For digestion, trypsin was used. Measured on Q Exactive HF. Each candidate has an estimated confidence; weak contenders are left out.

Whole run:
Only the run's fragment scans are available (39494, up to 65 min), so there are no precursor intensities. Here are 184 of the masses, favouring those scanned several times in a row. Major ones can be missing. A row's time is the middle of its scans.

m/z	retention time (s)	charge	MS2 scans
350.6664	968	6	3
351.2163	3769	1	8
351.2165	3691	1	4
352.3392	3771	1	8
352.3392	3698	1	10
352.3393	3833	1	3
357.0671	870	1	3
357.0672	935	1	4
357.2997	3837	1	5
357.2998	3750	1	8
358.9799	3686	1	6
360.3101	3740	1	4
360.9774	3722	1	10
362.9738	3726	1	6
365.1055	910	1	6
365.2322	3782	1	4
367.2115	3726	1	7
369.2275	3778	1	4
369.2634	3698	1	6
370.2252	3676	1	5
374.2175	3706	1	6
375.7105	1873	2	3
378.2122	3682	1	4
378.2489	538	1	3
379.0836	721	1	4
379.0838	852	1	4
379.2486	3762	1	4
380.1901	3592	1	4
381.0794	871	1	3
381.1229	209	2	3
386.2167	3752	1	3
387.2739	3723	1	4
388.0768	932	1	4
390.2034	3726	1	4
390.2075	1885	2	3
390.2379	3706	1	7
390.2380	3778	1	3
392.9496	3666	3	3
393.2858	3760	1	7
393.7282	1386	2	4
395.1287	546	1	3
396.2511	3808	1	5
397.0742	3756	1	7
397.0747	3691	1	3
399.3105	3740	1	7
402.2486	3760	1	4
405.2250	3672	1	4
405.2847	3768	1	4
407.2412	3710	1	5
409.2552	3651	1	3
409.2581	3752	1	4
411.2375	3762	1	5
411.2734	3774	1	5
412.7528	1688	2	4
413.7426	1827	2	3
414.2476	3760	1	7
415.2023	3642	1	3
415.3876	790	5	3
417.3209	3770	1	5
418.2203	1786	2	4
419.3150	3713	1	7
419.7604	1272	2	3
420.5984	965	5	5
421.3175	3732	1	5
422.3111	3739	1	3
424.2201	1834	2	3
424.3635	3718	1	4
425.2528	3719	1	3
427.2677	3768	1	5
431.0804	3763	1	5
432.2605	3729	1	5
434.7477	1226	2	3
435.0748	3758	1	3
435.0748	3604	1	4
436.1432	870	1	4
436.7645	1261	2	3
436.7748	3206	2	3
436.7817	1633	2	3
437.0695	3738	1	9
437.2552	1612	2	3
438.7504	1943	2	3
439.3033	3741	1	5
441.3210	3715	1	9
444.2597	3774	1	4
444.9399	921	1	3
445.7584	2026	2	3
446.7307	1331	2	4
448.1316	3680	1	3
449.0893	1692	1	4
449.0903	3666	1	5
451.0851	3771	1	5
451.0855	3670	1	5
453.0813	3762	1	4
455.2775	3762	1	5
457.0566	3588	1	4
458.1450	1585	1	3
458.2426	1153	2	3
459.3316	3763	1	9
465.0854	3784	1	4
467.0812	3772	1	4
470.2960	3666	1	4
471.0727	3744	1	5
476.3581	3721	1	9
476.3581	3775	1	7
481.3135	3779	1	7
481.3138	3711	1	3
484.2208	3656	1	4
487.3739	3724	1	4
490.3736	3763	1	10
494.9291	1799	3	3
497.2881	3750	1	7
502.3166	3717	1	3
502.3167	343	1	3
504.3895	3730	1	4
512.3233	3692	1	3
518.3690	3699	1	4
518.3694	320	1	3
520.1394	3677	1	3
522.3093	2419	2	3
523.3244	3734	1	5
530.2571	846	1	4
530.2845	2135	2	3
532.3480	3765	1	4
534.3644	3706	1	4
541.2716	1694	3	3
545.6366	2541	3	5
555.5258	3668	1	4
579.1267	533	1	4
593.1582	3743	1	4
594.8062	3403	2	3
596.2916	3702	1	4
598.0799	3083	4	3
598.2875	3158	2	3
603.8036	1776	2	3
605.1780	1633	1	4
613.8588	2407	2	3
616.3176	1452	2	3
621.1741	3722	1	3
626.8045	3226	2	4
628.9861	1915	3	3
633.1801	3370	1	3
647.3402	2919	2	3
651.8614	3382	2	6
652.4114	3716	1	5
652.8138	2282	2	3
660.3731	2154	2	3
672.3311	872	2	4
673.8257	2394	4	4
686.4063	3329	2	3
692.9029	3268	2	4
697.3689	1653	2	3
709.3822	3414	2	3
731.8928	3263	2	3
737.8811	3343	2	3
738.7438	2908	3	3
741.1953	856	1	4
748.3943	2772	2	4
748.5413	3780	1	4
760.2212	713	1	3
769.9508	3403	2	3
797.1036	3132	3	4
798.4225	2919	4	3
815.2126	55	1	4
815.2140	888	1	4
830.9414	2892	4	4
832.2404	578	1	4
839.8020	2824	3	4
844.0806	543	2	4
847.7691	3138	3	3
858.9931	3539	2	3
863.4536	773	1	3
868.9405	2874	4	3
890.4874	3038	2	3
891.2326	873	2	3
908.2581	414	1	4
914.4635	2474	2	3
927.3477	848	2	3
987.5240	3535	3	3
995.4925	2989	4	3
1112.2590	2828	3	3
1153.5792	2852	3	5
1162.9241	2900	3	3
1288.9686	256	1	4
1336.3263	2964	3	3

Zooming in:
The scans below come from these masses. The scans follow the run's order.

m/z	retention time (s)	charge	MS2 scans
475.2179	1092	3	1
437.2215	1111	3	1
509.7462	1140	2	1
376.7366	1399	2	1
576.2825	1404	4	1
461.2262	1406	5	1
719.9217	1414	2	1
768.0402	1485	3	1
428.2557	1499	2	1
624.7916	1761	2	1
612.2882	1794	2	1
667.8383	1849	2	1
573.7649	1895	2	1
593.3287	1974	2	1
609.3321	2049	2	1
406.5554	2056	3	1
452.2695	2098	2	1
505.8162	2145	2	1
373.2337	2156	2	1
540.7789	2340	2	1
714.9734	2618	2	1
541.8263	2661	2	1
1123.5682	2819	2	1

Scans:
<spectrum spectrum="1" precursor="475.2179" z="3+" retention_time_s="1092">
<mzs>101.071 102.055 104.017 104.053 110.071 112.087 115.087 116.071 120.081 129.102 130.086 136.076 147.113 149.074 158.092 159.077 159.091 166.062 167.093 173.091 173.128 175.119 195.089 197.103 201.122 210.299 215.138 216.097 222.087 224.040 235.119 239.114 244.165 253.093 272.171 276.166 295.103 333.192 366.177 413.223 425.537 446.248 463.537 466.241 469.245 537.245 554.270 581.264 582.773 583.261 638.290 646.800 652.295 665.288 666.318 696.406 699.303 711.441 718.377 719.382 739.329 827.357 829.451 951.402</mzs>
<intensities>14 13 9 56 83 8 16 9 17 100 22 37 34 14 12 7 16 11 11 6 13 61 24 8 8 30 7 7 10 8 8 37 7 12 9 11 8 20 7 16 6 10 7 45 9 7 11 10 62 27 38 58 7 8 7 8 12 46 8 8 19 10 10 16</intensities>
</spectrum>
Top hit: MQGRPDSADYQR
Certainty: 99%
What each peak is:
175.119  y1
466.241  y3
581.264  y4
652.295  y5
739.329  y6
951.402  y8
554.270  y9(2+)
582.773  y10(2+)
646.800  y11(2+)
158.092  y1-17
638.290  y11-17(2+)
101.071  immonium Q
104.053  immonium M
112.087  immonium R-17
136.076  immonium Y

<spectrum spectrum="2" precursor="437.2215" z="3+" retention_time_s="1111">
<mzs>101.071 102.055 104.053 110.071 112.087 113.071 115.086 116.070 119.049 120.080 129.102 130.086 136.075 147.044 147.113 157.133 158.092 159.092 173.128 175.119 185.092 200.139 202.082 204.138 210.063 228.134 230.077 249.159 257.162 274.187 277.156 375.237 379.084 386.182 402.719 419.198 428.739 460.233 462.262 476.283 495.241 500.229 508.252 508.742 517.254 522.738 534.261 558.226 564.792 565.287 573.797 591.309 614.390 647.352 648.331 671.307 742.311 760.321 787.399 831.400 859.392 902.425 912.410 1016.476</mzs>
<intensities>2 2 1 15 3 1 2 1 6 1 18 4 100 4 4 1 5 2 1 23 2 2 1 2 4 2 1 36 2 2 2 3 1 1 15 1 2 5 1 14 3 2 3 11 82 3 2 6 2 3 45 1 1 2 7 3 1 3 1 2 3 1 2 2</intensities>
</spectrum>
Top hit: YINDRGDTTVR
Certainty: 99%
What each peak is:
175.119  y1
274.187  y2
375.237  y3
476.283  y4
591.309  y5
648.331  y6
402.719  y7(2+)
460.233  y8(2+)
517.254  y9(2+)
573.797  y10(2+)
277.156  b2
158.092  y1-17
257.162  y2-17
787.399  y7-17
902.425  y8-17
1016.476  y9-17
508.252  y9-18(2+)
508.742  y9-17(2+)
564.792  y10-18(2+)
565.287  y10-17(2+)
249.159  a2
200.139  int IN-28
202.082  int ND-28
228.134  int IN
230.077  int ND
112.087  immonium R-17
136.075  immonium Y

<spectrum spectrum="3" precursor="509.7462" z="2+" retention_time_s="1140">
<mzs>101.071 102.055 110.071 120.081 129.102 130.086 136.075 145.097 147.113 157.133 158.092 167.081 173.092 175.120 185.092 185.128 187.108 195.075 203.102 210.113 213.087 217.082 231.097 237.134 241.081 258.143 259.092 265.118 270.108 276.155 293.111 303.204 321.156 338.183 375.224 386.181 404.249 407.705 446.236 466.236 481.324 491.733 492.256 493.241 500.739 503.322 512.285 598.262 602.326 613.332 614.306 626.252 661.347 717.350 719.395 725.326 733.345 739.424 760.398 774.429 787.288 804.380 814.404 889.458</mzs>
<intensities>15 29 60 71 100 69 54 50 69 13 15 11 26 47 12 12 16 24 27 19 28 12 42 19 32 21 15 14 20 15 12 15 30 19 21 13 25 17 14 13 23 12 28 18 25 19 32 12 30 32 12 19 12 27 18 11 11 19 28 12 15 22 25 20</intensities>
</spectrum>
Top hit: EEFTHVEK
Certainty: 99%
What each peak is:
147.113  y1
276.155  y2
375.224  y3
512.285  y4
613.332  y5
760.398  y6
259.092  b2
129.102  y1-18
130.086  y1-17
258.143  y2-18
241.081  b2-18
626.252  b5-18
725.326  b6-18
102.055  a1
231.097  a2
500.739  p-18(2+)
338.183  int THV
386.181  int FTH
110.071  immonium H
120.081  immonium F
Looks chimeric with: TTPDGVEAAR (2+, m/z 508.75): y1 175.120, b2 203.102, y4 446.236, y6 602.326, y7 717.350, y8 814.404

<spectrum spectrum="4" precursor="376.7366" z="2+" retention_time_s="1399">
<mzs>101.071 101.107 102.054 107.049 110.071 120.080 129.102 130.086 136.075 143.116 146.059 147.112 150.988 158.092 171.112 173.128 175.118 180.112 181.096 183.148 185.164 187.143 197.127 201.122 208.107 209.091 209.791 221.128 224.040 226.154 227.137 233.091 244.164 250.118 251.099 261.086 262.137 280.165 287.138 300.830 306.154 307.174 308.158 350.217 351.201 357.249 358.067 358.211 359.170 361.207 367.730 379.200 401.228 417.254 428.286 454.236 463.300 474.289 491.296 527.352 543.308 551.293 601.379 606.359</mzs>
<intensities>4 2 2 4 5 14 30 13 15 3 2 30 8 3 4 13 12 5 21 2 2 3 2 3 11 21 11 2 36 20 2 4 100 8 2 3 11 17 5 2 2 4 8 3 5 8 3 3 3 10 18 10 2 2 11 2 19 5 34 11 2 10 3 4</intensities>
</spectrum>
Top hit: QPVAIPK
Certainty: 98%
What each peak is:
147.112  y1
244.164  y2
357.249  y3
428.286  y4
527.352  y5
606.359  b6
129.102  y1-18
130.086  y1-17
226.154  y2-18
227.137  y2-17
208.107  b2-18
209.091  b2-17
307.174  b3-18
308.158  b3-17
379.200  b4-17
491.296  b5-18
101.071  a1
367.730  p-18(2+)
143.116  int VA-28
171.112  int VA
197.127  int PV
101.107  immonium K

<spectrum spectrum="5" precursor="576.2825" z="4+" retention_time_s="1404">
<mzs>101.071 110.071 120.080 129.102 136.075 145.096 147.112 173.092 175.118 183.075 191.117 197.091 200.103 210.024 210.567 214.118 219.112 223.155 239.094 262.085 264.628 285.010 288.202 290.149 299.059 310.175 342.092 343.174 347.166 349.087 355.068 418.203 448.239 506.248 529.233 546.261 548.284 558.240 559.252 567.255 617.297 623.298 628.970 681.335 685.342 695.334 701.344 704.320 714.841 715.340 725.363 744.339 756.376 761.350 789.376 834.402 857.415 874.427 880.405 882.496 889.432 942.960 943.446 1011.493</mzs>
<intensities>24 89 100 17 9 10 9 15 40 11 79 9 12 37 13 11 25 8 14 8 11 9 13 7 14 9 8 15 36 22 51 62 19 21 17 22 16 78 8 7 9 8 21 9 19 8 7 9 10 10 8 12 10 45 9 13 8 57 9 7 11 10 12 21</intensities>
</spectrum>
Top hit: AFAQHGLTDNVHHIGSAQAGDR
Certainty: 99%
What each peak is:
175.118  y1
347.166  y3
546.261  y5
617.297  y6
704.320  y7
761.350  y8
874.427  y9
1011.493  y10
506.248  y10(2+)
681.335  y13(2+)
789.376  y15(2+)
695.334  y20(3+)
219.112  b2
290.149  b3
418.203  b4
725.363  b7
714.841  b13(2+)
942.960  b18(2+)
628.970  b18(3+)
529.233  y5-17
264.628  y5-18(2+)
857.415  y9-17
834.402  b16-18(2+)
191.117  a2
200.103  int AQ
214.118  int NV
101.071  immonium Q
110.071  immonium H
120.080  immonium F
715.340  b13(2+) M+1

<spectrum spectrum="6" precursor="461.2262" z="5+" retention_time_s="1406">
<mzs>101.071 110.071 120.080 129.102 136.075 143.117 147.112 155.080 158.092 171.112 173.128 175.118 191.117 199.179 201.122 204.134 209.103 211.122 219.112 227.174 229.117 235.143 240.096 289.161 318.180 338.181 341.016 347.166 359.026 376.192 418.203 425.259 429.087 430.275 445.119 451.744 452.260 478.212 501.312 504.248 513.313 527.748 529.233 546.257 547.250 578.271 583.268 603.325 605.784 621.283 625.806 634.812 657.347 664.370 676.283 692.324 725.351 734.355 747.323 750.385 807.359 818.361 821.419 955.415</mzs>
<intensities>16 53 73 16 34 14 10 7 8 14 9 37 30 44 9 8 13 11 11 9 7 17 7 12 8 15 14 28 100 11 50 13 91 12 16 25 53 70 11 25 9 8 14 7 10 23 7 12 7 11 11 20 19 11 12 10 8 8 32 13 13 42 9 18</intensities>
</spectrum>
The same neutral mass as scan 5, at another charge and at about the same time. The peaks in common include scan 5's b2, b4, y1, y3 and y5.
Top hit: AFAQHGLTDNVHHIGSAQAGDR
Certainty: 60%
What each peak is:
175.118  y1
347.166  y3
546.257  y5
219.112  b2
418.203  b4
158.092  y1-17
529.233  y5-17
191.117  a2
101.071  immonium Q
110.071  immonium H
120.080  immonium F
Looks chimeric with: LLTVHAAEEENR (3+, m/z 461.24): b2 227.174, y2 289.161, y5 676.283, y6 747.323, y7 818.361, y8 955.415

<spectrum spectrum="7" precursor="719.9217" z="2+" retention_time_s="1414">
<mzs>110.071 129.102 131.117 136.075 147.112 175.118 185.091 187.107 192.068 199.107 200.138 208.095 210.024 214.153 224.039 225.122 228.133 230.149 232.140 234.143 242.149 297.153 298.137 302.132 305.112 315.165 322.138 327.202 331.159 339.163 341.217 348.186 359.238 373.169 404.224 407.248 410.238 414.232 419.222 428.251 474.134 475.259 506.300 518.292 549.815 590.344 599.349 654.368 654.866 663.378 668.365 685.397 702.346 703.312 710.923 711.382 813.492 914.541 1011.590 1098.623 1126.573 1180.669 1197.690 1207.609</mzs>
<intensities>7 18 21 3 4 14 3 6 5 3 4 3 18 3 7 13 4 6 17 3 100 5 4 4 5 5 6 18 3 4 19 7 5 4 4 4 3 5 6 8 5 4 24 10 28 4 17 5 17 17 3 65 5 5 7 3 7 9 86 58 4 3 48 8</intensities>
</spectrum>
Top hit: IQVSPTKPLATQR
Certainty: 99%
What each peak is:
175.118  y1
404.224  y3
475.259  y4
685.397  y6
813.492  y7
407.248  y7(2+)
914.541  y8
1011.590  y9
506.300  y9(2+)
1098.623  y10
549.815  y10(2+)
1197.690  y11
599.349  y11(2+)
663.378  y12(2+)
242.149  b2
341.217  b3
428.251  b4
668.365  y6-17
1180.669  y11-17
590.344  y11-18(2+)
654.368  y12-18(2+)
654.866  y12-17(2+)
225.122  b2-17
410.238  b4-18
214.153  a2
185.091  int SP
187.107  int VS
199.107  int PT
200.138  int QV-28
228.133  int QV
230.149  int TK
297.153  int QVS-18
315.165  int QVS
327.202  int PTK
414.232  int SPTK

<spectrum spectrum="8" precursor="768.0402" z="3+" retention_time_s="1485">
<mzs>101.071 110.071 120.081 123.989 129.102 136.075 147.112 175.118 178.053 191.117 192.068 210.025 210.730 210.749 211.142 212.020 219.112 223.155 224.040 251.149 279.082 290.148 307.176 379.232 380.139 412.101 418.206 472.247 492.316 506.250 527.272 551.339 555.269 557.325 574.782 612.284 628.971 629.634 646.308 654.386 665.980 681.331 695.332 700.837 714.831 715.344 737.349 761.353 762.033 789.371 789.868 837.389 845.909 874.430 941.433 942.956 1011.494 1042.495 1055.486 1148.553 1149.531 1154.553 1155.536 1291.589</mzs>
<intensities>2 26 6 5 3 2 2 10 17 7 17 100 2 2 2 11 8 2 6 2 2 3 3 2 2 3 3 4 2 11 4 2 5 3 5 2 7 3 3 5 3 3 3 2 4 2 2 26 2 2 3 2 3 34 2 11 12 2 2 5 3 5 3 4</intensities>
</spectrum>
Same neutral mass as scan 5, in a different charge state. Recurring here: that scan's y1, y8, y9, y10, y10(2+), y13(2+), y15(2+) and y20(3+).
Top hit: AFAQHGLTDNVHHIGSAQAGDR
Certainty: 99%
What each peak is:
175.118  y1
761.353  y8
874.430  y9
1011.494  y10
506.250  y10(2+)
1148.553  y11
574.782  y11(2+)
681.331  y13(2+)
789.371  y15(2+)
845.909  y16(2+)
1042.495  y20(2+)
695.332  y20(3+)
219.112  b2
290.148  b3
418.206  b4
555.269  b5
612.284  b6
941.433  b9
1055.486  b10
1154.553  b11
646.308  b12(2+)
714.831  b13(2+)
942.956  b18(2+)
837.389  y16-17(2+)
191.117  a2
527.272  a5
762.033  p-18(3+)
223.155  int HI-28
251.149  int HI
101.071  immonium Q
110.071  immonium H
120.081  immonium F
789.868  y15(2+) M+1

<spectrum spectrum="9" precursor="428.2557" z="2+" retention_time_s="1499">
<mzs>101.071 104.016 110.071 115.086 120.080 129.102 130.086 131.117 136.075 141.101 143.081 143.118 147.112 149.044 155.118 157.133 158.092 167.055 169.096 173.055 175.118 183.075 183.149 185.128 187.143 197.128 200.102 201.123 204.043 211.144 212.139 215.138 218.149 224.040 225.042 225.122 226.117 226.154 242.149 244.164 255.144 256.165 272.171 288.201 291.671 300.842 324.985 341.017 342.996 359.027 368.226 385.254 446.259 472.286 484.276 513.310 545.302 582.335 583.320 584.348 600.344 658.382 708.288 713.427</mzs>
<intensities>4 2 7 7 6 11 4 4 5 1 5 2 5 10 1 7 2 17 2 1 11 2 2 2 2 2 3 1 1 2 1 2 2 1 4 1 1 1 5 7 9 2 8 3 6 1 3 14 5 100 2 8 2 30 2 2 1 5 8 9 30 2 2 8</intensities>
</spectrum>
Top hit: AAIQSLPR
Certainty: 98%
What each peak is:
175.118  y1
272.171  y2
385.254  y3
472.286  y4
600.344  y5
713.427  y6
143.081  b2
256.165  b3
158.092  y1-17
255.144  y2-17
368.226  y3-17
582.335  y5-18
583.320  y5-17
291.671  y5-18(2+)
115.086  a2
101.071  immonium Q

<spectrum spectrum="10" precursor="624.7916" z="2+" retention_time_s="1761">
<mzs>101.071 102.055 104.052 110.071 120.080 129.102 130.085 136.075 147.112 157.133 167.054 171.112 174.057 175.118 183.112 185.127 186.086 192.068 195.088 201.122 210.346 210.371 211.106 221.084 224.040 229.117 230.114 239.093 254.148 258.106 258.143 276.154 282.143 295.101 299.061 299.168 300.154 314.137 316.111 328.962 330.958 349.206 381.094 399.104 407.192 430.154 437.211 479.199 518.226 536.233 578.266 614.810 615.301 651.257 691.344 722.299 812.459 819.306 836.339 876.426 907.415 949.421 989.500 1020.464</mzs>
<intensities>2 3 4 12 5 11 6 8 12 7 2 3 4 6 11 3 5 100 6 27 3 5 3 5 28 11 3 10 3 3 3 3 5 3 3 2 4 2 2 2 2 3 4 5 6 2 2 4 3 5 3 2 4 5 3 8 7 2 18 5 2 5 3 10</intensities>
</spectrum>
Top hit: EVALNADEMEK
Certainty: 99%
What each peak is:
147.112  y1
276.154  y2
407.192  y3
536.233  y4
651.257  y5
722.299  y6
836.339  y7
949.421  y8
1020.464  y9
229.117  b2
300.154  b3
129.102  y1-18
130.085  y1-17
258.143  y2-18
518.226  y4-18
819.306  y7-17
211.106  b2-18
282.143  b3-18
102.055  a1
201.122  a2
299.168  int ALN
316.111  int ADE
430.154  int NADE
104.052  immonium M

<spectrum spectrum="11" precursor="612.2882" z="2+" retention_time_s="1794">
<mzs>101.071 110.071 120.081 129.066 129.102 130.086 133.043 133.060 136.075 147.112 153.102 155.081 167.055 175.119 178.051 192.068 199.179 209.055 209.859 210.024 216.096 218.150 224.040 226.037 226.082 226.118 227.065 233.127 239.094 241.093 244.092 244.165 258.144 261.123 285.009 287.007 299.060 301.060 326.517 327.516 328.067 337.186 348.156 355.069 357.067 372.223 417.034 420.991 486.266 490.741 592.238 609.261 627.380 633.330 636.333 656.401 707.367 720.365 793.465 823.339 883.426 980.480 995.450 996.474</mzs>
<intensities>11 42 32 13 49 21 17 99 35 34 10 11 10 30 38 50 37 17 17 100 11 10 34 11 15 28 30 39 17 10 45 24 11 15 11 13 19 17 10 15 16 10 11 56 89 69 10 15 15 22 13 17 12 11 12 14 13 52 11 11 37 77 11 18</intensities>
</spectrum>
Top hit: DQPYSFNPQK
Certainty: 99%
What each peak is:
147.112  y1
372.223  y3
486.266  y4
633.330  y5
720.365  y6
883.426  y7
980.480  y8
490.741  y8(2+)
244.092  b2
129.102  y1-18
130.086  y1-17
258.144  y2-17
226.082  b2-18
227.065  b2-17
216.096  a2
348.156  int PYS
609.261  int PYSFN
101.071  immonium Q
120.081  immonium F
136.075  immonium Y

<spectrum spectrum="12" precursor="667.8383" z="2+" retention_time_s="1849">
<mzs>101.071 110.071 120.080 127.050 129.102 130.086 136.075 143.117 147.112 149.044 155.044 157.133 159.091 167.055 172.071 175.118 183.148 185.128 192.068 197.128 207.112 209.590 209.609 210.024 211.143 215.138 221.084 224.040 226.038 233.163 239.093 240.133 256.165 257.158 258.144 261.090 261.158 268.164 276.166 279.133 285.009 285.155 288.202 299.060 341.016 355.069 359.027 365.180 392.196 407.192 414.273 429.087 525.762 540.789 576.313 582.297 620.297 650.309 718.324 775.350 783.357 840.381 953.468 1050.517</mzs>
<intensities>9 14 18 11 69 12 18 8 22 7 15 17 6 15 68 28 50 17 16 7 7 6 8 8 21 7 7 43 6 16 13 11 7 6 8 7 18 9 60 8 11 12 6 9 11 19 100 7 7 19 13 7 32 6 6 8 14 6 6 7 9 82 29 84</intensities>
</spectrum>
Top hit: GNLPIGYQTDTR
Certainty: 99%
What each peak is:
175.118  y1
276.166  y2
620.297  y5
783.357  y6
840.381  y7
953.468  y8
1050.517  y9
525.762  y9(2+)
172.071  b2
285.155  b3
155.044  b2-17
365.180  b4-17
257.158  a3
268.164  int PIG
101.071  immonium Q
136.075  immonium Y

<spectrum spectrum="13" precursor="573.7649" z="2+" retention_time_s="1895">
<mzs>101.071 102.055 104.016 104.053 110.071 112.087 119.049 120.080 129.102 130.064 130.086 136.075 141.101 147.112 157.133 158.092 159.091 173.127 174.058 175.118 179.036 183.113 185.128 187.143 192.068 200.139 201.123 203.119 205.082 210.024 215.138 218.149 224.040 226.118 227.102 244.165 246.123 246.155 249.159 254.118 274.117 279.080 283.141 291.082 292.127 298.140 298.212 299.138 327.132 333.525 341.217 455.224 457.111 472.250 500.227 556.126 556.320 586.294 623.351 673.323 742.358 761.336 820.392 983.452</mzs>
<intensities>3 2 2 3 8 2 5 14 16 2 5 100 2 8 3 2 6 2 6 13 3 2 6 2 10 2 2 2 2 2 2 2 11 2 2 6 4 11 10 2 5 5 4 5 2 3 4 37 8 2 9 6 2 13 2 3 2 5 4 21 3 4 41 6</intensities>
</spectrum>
Top hit: YYFSNPEAR
Certainty: 99%
What each peak is:
175.118  y1
246.155  y2
472.250  y4
586.294  y5
673.323  y6
820.392  y7
983.452  y8
327.132  b2
158.092  y1-17
455.224  y4-17
299.138  a2
227.102  int PE
298.140  int PEA
102.055  immonium E
112.087  immonium R-17
120.080  immonium F
136.075  immonium Y

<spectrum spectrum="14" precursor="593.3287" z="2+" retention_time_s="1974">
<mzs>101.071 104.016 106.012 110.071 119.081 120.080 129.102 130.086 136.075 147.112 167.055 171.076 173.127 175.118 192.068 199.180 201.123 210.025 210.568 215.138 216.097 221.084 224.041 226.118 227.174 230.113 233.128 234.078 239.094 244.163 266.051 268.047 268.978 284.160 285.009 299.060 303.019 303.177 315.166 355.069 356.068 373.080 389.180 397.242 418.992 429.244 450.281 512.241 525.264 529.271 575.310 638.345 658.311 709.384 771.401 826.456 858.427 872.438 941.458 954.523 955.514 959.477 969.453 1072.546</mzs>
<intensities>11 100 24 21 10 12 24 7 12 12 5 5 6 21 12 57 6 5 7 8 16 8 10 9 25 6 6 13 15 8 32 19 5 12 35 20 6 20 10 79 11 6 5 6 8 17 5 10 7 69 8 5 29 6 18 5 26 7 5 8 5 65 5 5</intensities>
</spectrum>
Top hit: LLTSLEPEQR
Certainty: 99%
What each peak is:
175.118  y1
303.177  y2
529.271  y4
658.311  y5
771.401  y6
858.427  y7
959.477  y8
227.174  b2
512.241  y4-17
941.458  y8-18
397.242  b4-18
199.180  a2
101.071  immonium Q

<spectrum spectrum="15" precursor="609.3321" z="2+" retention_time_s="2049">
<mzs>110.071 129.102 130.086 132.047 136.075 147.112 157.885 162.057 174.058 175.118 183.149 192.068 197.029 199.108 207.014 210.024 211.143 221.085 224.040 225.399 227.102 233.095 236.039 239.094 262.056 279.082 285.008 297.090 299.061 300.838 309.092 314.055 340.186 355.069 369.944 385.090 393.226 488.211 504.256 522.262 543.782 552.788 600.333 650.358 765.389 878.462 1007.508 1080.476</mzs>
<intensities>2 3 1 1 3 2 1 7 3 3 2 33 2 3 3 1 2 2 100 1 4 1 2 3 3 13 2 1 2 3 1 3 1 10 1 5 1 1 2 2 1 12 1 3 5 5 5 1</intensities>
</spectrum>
Top hit: LPELDKEFAR
Certainty: 99%
What each peak is:
175.118  y1
393.226  y3
522.262  y4
650.358  y5
765.389  y6
878.462  y7
1007.508  y8
504.256  y8(2+)
552.788  y9(2+)
211.143  b2
340.186  b3
543.782  y9-18(2+)
183.149  a2
600.333  p-18(2+)

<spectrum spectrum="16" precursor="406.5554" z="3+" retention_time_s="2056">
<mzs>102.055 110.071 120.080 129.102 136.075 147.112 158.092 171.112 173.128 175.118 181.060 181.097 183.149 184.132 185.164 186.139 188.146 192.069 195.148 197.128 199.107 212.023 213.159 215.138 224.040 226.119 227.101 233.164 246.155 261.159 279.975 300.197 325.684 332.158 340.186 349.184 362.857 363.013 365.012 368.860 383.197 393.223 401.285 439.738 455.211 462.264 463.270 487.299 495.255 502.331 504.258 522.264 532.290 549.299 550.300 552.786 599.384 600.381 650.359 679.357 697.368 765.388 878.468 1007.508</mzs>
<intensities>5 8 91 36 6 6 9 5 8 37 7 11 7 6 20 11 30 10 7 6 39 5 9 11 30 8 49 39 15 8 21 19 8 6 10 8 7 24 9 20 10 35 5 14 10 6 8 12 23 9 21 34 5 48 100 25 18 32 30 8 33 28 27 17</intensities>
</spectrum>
Same neutral mass as scan 15, at another charge and at about the same time. The peaks in common include that scan's y3, y4, y5, y6, y7, y8, y8(2+) and y9(2+).
Top hit: LPELDKEFAR
Certainty: 99%
What each peak is:
175.118  y1
246.155  y2
393.223  y3
522.264  y4
650.359  y5
325.684  y5(2+)
765.388  y6
383.197  y6(2+)
878.468  y7
439.738  y7(2+)
1007.508  y8
504.258  y8(2+)
552.786  y9(2+)
368.860  y9(3+)
340.186  b3
158.092  y1-17
495.255  y8-18(2+)
679.357  b6-17
183.149  a2
455.211  int PELD
102.055  immonium E
120.080  immonium F

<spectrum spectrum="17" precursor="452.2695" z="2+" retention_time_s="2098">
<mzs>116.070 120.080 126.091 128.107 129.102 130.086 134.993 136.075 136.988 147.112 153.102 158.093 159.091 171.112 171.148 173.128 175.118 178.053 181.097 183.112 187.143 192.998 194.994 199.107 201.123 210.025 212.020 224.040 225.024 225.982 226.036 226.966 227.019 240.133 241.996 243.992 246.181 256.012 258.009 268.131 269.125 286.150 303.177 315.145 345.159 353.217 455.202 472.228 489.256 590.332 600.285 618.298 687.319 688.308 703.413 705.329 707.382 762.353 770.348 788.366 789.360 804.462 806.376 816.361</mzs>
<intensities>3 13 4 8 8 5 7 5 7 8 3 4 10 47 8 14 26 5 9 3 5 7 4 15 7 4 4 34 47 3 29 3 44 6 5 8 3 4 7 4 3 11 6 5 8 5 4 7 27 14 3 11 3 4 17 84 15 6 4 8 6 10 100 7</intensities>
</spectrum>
Top hit: VTLGC[+71.0371]LVK
Certainty: 85%
What each peak is:
147.112  y1
246.181  y2
590.332  y5
703.413  y6
804.462  y7
201.123  b2
129.102  y1-18
130.086  y1-17
183.112  b2-18
353.217  b4-18
173.128  a2

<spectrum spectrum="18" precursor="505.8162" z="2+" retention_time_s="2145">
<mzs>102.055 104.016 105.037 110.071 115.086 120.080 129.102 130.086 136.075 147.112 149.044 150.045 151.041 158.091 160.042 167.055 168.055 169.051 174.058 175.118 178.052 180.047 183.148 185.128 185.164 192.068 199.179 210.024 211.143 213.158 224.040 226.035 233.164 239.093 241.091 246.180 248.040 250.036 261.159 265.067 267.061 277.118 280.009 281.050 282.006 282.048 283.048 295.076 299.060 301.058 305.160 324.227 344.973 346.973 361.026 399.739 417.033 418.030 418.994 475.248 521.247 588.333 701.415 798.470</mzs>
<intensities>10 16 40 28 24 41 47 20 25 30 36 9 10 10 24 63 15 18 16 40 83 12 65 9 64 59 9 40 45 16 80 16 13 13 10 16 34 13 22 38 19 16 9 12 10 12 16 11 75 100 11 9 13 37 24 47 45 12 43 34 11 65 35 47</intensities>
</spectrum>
Top hit: VIPLIAQEK
Certainty: 50%
Not ruled out: VLPLIAQEK - 50%
These differ only by I and L, which have the same mass.
What each peak is (first sequence):
147.112  y1
475.248  y4
588.333  y5
701.415  y6
798.470  y7
399.739  y7(2+)
213.158  b2
129.102  y1-18
130.086  y1-17
185.164  a2
102.055  immonium E

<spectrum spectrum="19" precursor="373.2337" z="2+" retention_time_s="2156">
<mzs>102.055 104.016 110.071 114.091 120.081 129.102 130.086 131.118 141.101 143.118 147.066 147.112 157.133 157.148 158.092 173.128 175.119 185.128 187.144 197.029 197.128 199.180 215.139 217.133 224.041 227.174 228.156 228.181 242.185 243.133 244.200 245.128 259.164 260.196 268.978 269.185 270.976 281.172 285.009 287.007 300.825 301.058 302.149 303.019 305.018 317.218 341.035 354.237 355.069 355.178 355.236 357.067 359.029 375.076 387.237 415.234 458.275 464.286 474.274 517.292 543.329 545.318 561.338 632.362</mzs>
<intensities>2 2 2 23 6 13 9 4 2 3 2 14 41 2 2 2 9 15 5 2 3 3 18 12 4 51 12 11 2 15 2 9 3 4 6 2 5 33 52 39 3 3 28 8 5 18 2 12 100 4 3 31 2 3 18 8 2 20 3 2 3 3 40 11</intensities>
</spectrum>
Top hit: LAPFGIK
Certainty: 85%
What each peak is:
147.112  y1
260.196  y2
317.218  y3
464.286  y4
561.338  y5
281.172  y5(2+)
185.128  b2
129.102  y1-18
130.086  y1-17
242.185  y2-18
157.133  a2
302.149  int PFG
415.234  int PFGI
120.081  immonium F

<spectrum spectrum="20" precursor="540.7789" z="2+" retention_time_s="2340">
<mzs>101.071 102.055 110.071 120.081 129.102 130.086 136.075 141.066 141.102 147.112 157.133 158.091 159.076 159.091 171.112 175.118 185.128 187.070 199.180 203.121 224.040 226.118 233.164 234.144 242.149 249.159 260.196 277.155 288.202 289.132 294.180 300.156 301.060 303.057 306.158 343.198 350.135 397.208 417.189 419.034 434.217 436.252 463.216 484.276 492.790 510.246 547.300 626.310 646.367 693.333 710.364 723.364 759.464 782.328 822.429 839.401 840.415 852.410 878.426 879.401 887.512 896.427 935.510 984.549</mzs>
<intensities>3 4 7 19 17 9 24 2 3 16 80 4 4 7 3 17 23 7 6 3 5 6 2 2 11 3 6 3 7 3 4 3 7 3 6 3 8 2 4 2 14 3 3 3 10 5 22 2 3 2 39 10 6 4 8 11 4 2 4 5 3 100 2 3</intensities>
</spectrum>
Top hit: ALGEYLQMR
Certainty: 99%
What each peak is:
175.118  y1
306.158  y2
434.217  y3
547.300  y4
710.364  y5
839.401  y6
896.427  y7
185.128  b2
242.149  b3
158.091  y1-17
289.132  y2-17
417.189  y3-17
693.333  y5-17
879.401  y7-17
157.133  a2
159.076  int GE-28
171.112  int LG
187.070  int GE
249.159  int YL-28
277.155  int YL
300.156  int LGE
350.135  int GEY
463.216  int LGEY
101.071  immonium Q
102.055  immonium E
136.075  immonium Y

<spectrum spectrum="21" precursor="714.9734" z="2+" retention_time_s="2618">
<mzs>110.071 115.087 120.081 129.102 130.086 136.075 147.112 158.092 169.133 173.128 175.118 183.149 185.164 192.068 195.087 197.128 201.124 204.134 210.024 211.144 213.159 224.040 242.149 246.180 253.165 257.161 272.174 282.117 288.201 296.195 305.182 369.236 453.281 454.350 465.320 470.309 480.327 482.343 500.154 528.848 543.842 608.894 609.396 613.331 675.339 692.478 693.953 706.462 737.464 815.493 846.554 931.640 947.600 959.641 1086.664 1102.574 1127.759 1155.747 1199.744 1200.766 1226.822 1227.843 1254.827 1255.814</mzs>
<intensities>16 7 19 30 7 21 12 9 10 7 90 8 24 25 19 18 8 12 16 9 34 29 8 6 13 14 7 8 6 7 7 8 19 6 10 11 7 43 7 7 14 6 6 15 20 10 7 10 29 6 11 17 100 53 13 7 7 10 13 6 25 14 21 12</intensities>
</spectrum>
Top hit: IVIRPLPGLPVVR
Certainty: 99%
What each peak is:
175.118  y1
470.309  y4
737.464  y7
369.236  y7(2+)
947.600  y9
608.894  y11(2+)
213.159  b2
482.343  b4
692.478  b6
846.554  b8
959.641  b9
480.327  b9(2+)
528.848  b10(2+)
1155.747  b11
1254.827  b12
158.092  y1-17
257.161  y2-17
453.281  y4-17
543.842  y10-17(2+)
465.320  b4-17
185.164  a2
454.350  a4
931.640  a9
1127.759  a11
706.462  p-17(2+)
169.133  int PV-28
183.149  int PL-28
197.128  int PV
211.144  int PL
296.195  int PVV
609.396  y11(2+) M+1

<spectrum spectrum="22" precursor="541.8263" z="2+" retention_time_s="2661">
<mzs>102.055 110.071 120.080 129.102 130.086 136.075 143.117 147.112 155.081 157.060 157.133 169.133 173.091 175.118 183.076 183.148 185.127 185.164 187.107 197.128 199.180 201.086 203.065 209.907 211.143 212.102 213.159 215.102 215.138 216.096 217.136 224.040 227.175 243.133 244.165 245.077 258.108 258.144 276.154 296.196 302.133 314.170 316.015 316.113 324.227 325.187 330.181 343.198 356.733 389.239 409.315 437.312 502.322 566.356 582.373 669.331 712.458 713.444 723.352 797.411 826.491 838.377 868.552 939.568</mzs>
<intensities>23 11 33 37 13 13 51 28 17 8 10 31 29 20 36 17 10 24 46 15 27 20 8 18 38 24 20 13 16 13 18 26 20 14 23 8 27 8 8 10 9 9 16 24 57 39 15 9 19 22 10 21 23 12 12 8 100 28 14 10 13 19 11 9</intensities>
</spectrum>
Top hit: EAGIPLLIEK
Certainty: 99%
What each peak is:
147.112  y1
276.154  y2
389.239  y3
502.322  y4
712.458  y6
356.733  y6(2+)
201.086  b2
258.108  b3
129.102  y1-18
130.086  y1-17
258.144  y2-18
183.076  b2-18
102.055  a1
173.091  a2
324.227  int IPL
437.312  int IPLL
566.356  int PLLIE

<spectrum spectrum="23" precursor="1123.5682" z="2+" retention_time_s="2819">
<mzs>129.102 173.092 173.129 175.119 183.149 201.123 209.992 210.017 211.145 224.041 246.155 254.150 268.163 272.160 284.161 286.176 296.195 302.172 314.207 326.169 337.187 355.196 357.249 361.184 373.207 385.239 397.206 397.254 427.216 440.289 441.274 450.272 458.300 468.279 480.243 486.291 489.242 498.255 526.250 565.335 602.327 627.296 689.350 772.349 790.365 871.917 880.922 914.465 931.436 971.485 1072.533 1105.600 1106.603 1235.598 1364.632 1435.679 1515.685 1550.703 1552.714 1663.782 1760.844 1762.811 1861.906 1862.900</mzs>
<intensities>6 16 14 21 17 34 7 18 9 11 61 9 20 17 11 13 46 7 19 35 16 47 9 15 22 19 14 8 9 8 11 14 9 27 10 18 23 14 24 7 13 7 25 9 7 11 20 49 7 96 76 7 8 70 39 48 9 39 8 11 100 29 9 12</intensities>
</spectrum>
Top hit: LSLATPLDAEYTGPQSLQDAR
Certainty: 99%
What each peak is:
175.119  y1
246.155  y2
361.184  y3
489.242  y4
602.327  y5
689.350  y6
914.465  y8
971.485  y9
1072.533  y10
1235.598  y11
1364.632  y12
1435.679  y13
1550.703  y14
1663.782  y15
1760.844  y16
880.922  y16(2+)
1861.906  y17
931.436  y17(2+)
201.123  b2
314.207  b3
385.239  b4
486.291  b5
871.917  y16-18(2+)
296.195  b3-18
468.279  b5-18
565.335  b6-18
173.129  a2
357.249  a4
173.092  int AT
183.149  int PL-28
211.145  int PL
254.150  int SLA-18
268.163  int LAT-18
272.160  int SLA
286.176  int LAT
326.169  int PLD
373.207  int SLAT
397.206  int PLDA
427.216  int TPLD
526.250  int PLDAE
1862.900  y17 M+1

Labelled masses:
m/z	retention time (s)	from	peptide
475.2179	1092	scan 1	MQGRPDSADYQR
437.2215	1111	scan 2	YINDRGDTTVR
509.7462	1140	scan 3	EEFTHVEK
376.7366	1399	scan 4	QPVAIPK
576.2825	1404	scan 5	AFAQHGLTDNVHHIGSAQAGDR
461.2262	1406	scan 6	AFAQHGLTDNVHHIGSAQAGDR (uncertain)
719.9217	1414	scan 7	IQVSPTKPLATQR
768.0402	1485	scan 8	AFAQHGLTDNVHHIGSAQAGDR
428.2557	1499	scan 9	AAIQSLPR
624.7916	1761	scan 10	EVALNADEMEK
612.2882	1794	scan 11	DQPYSFNPQK
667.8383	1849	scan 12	GNLPIGYQTDTR
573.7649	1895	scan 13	YYFSNPEAR
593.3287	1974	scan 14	LLTSLEPEQR
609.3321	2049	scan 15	LPELDKEFAR
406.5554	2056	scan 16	LPELDKEFAR
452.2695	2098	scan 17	VTLGC[+71.0371]LVK
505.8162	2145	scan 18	VIPLIAQEK (I or L uncertain)
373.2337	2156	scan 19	LAPFGIK
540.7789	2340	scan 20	ALGEYLQMR
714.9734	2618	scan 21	IVIRPLPGLPVVR
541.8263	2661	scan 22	EAGIPLLIEK
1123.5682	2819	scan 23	LSLATPLDAEYTGPQSLQDAR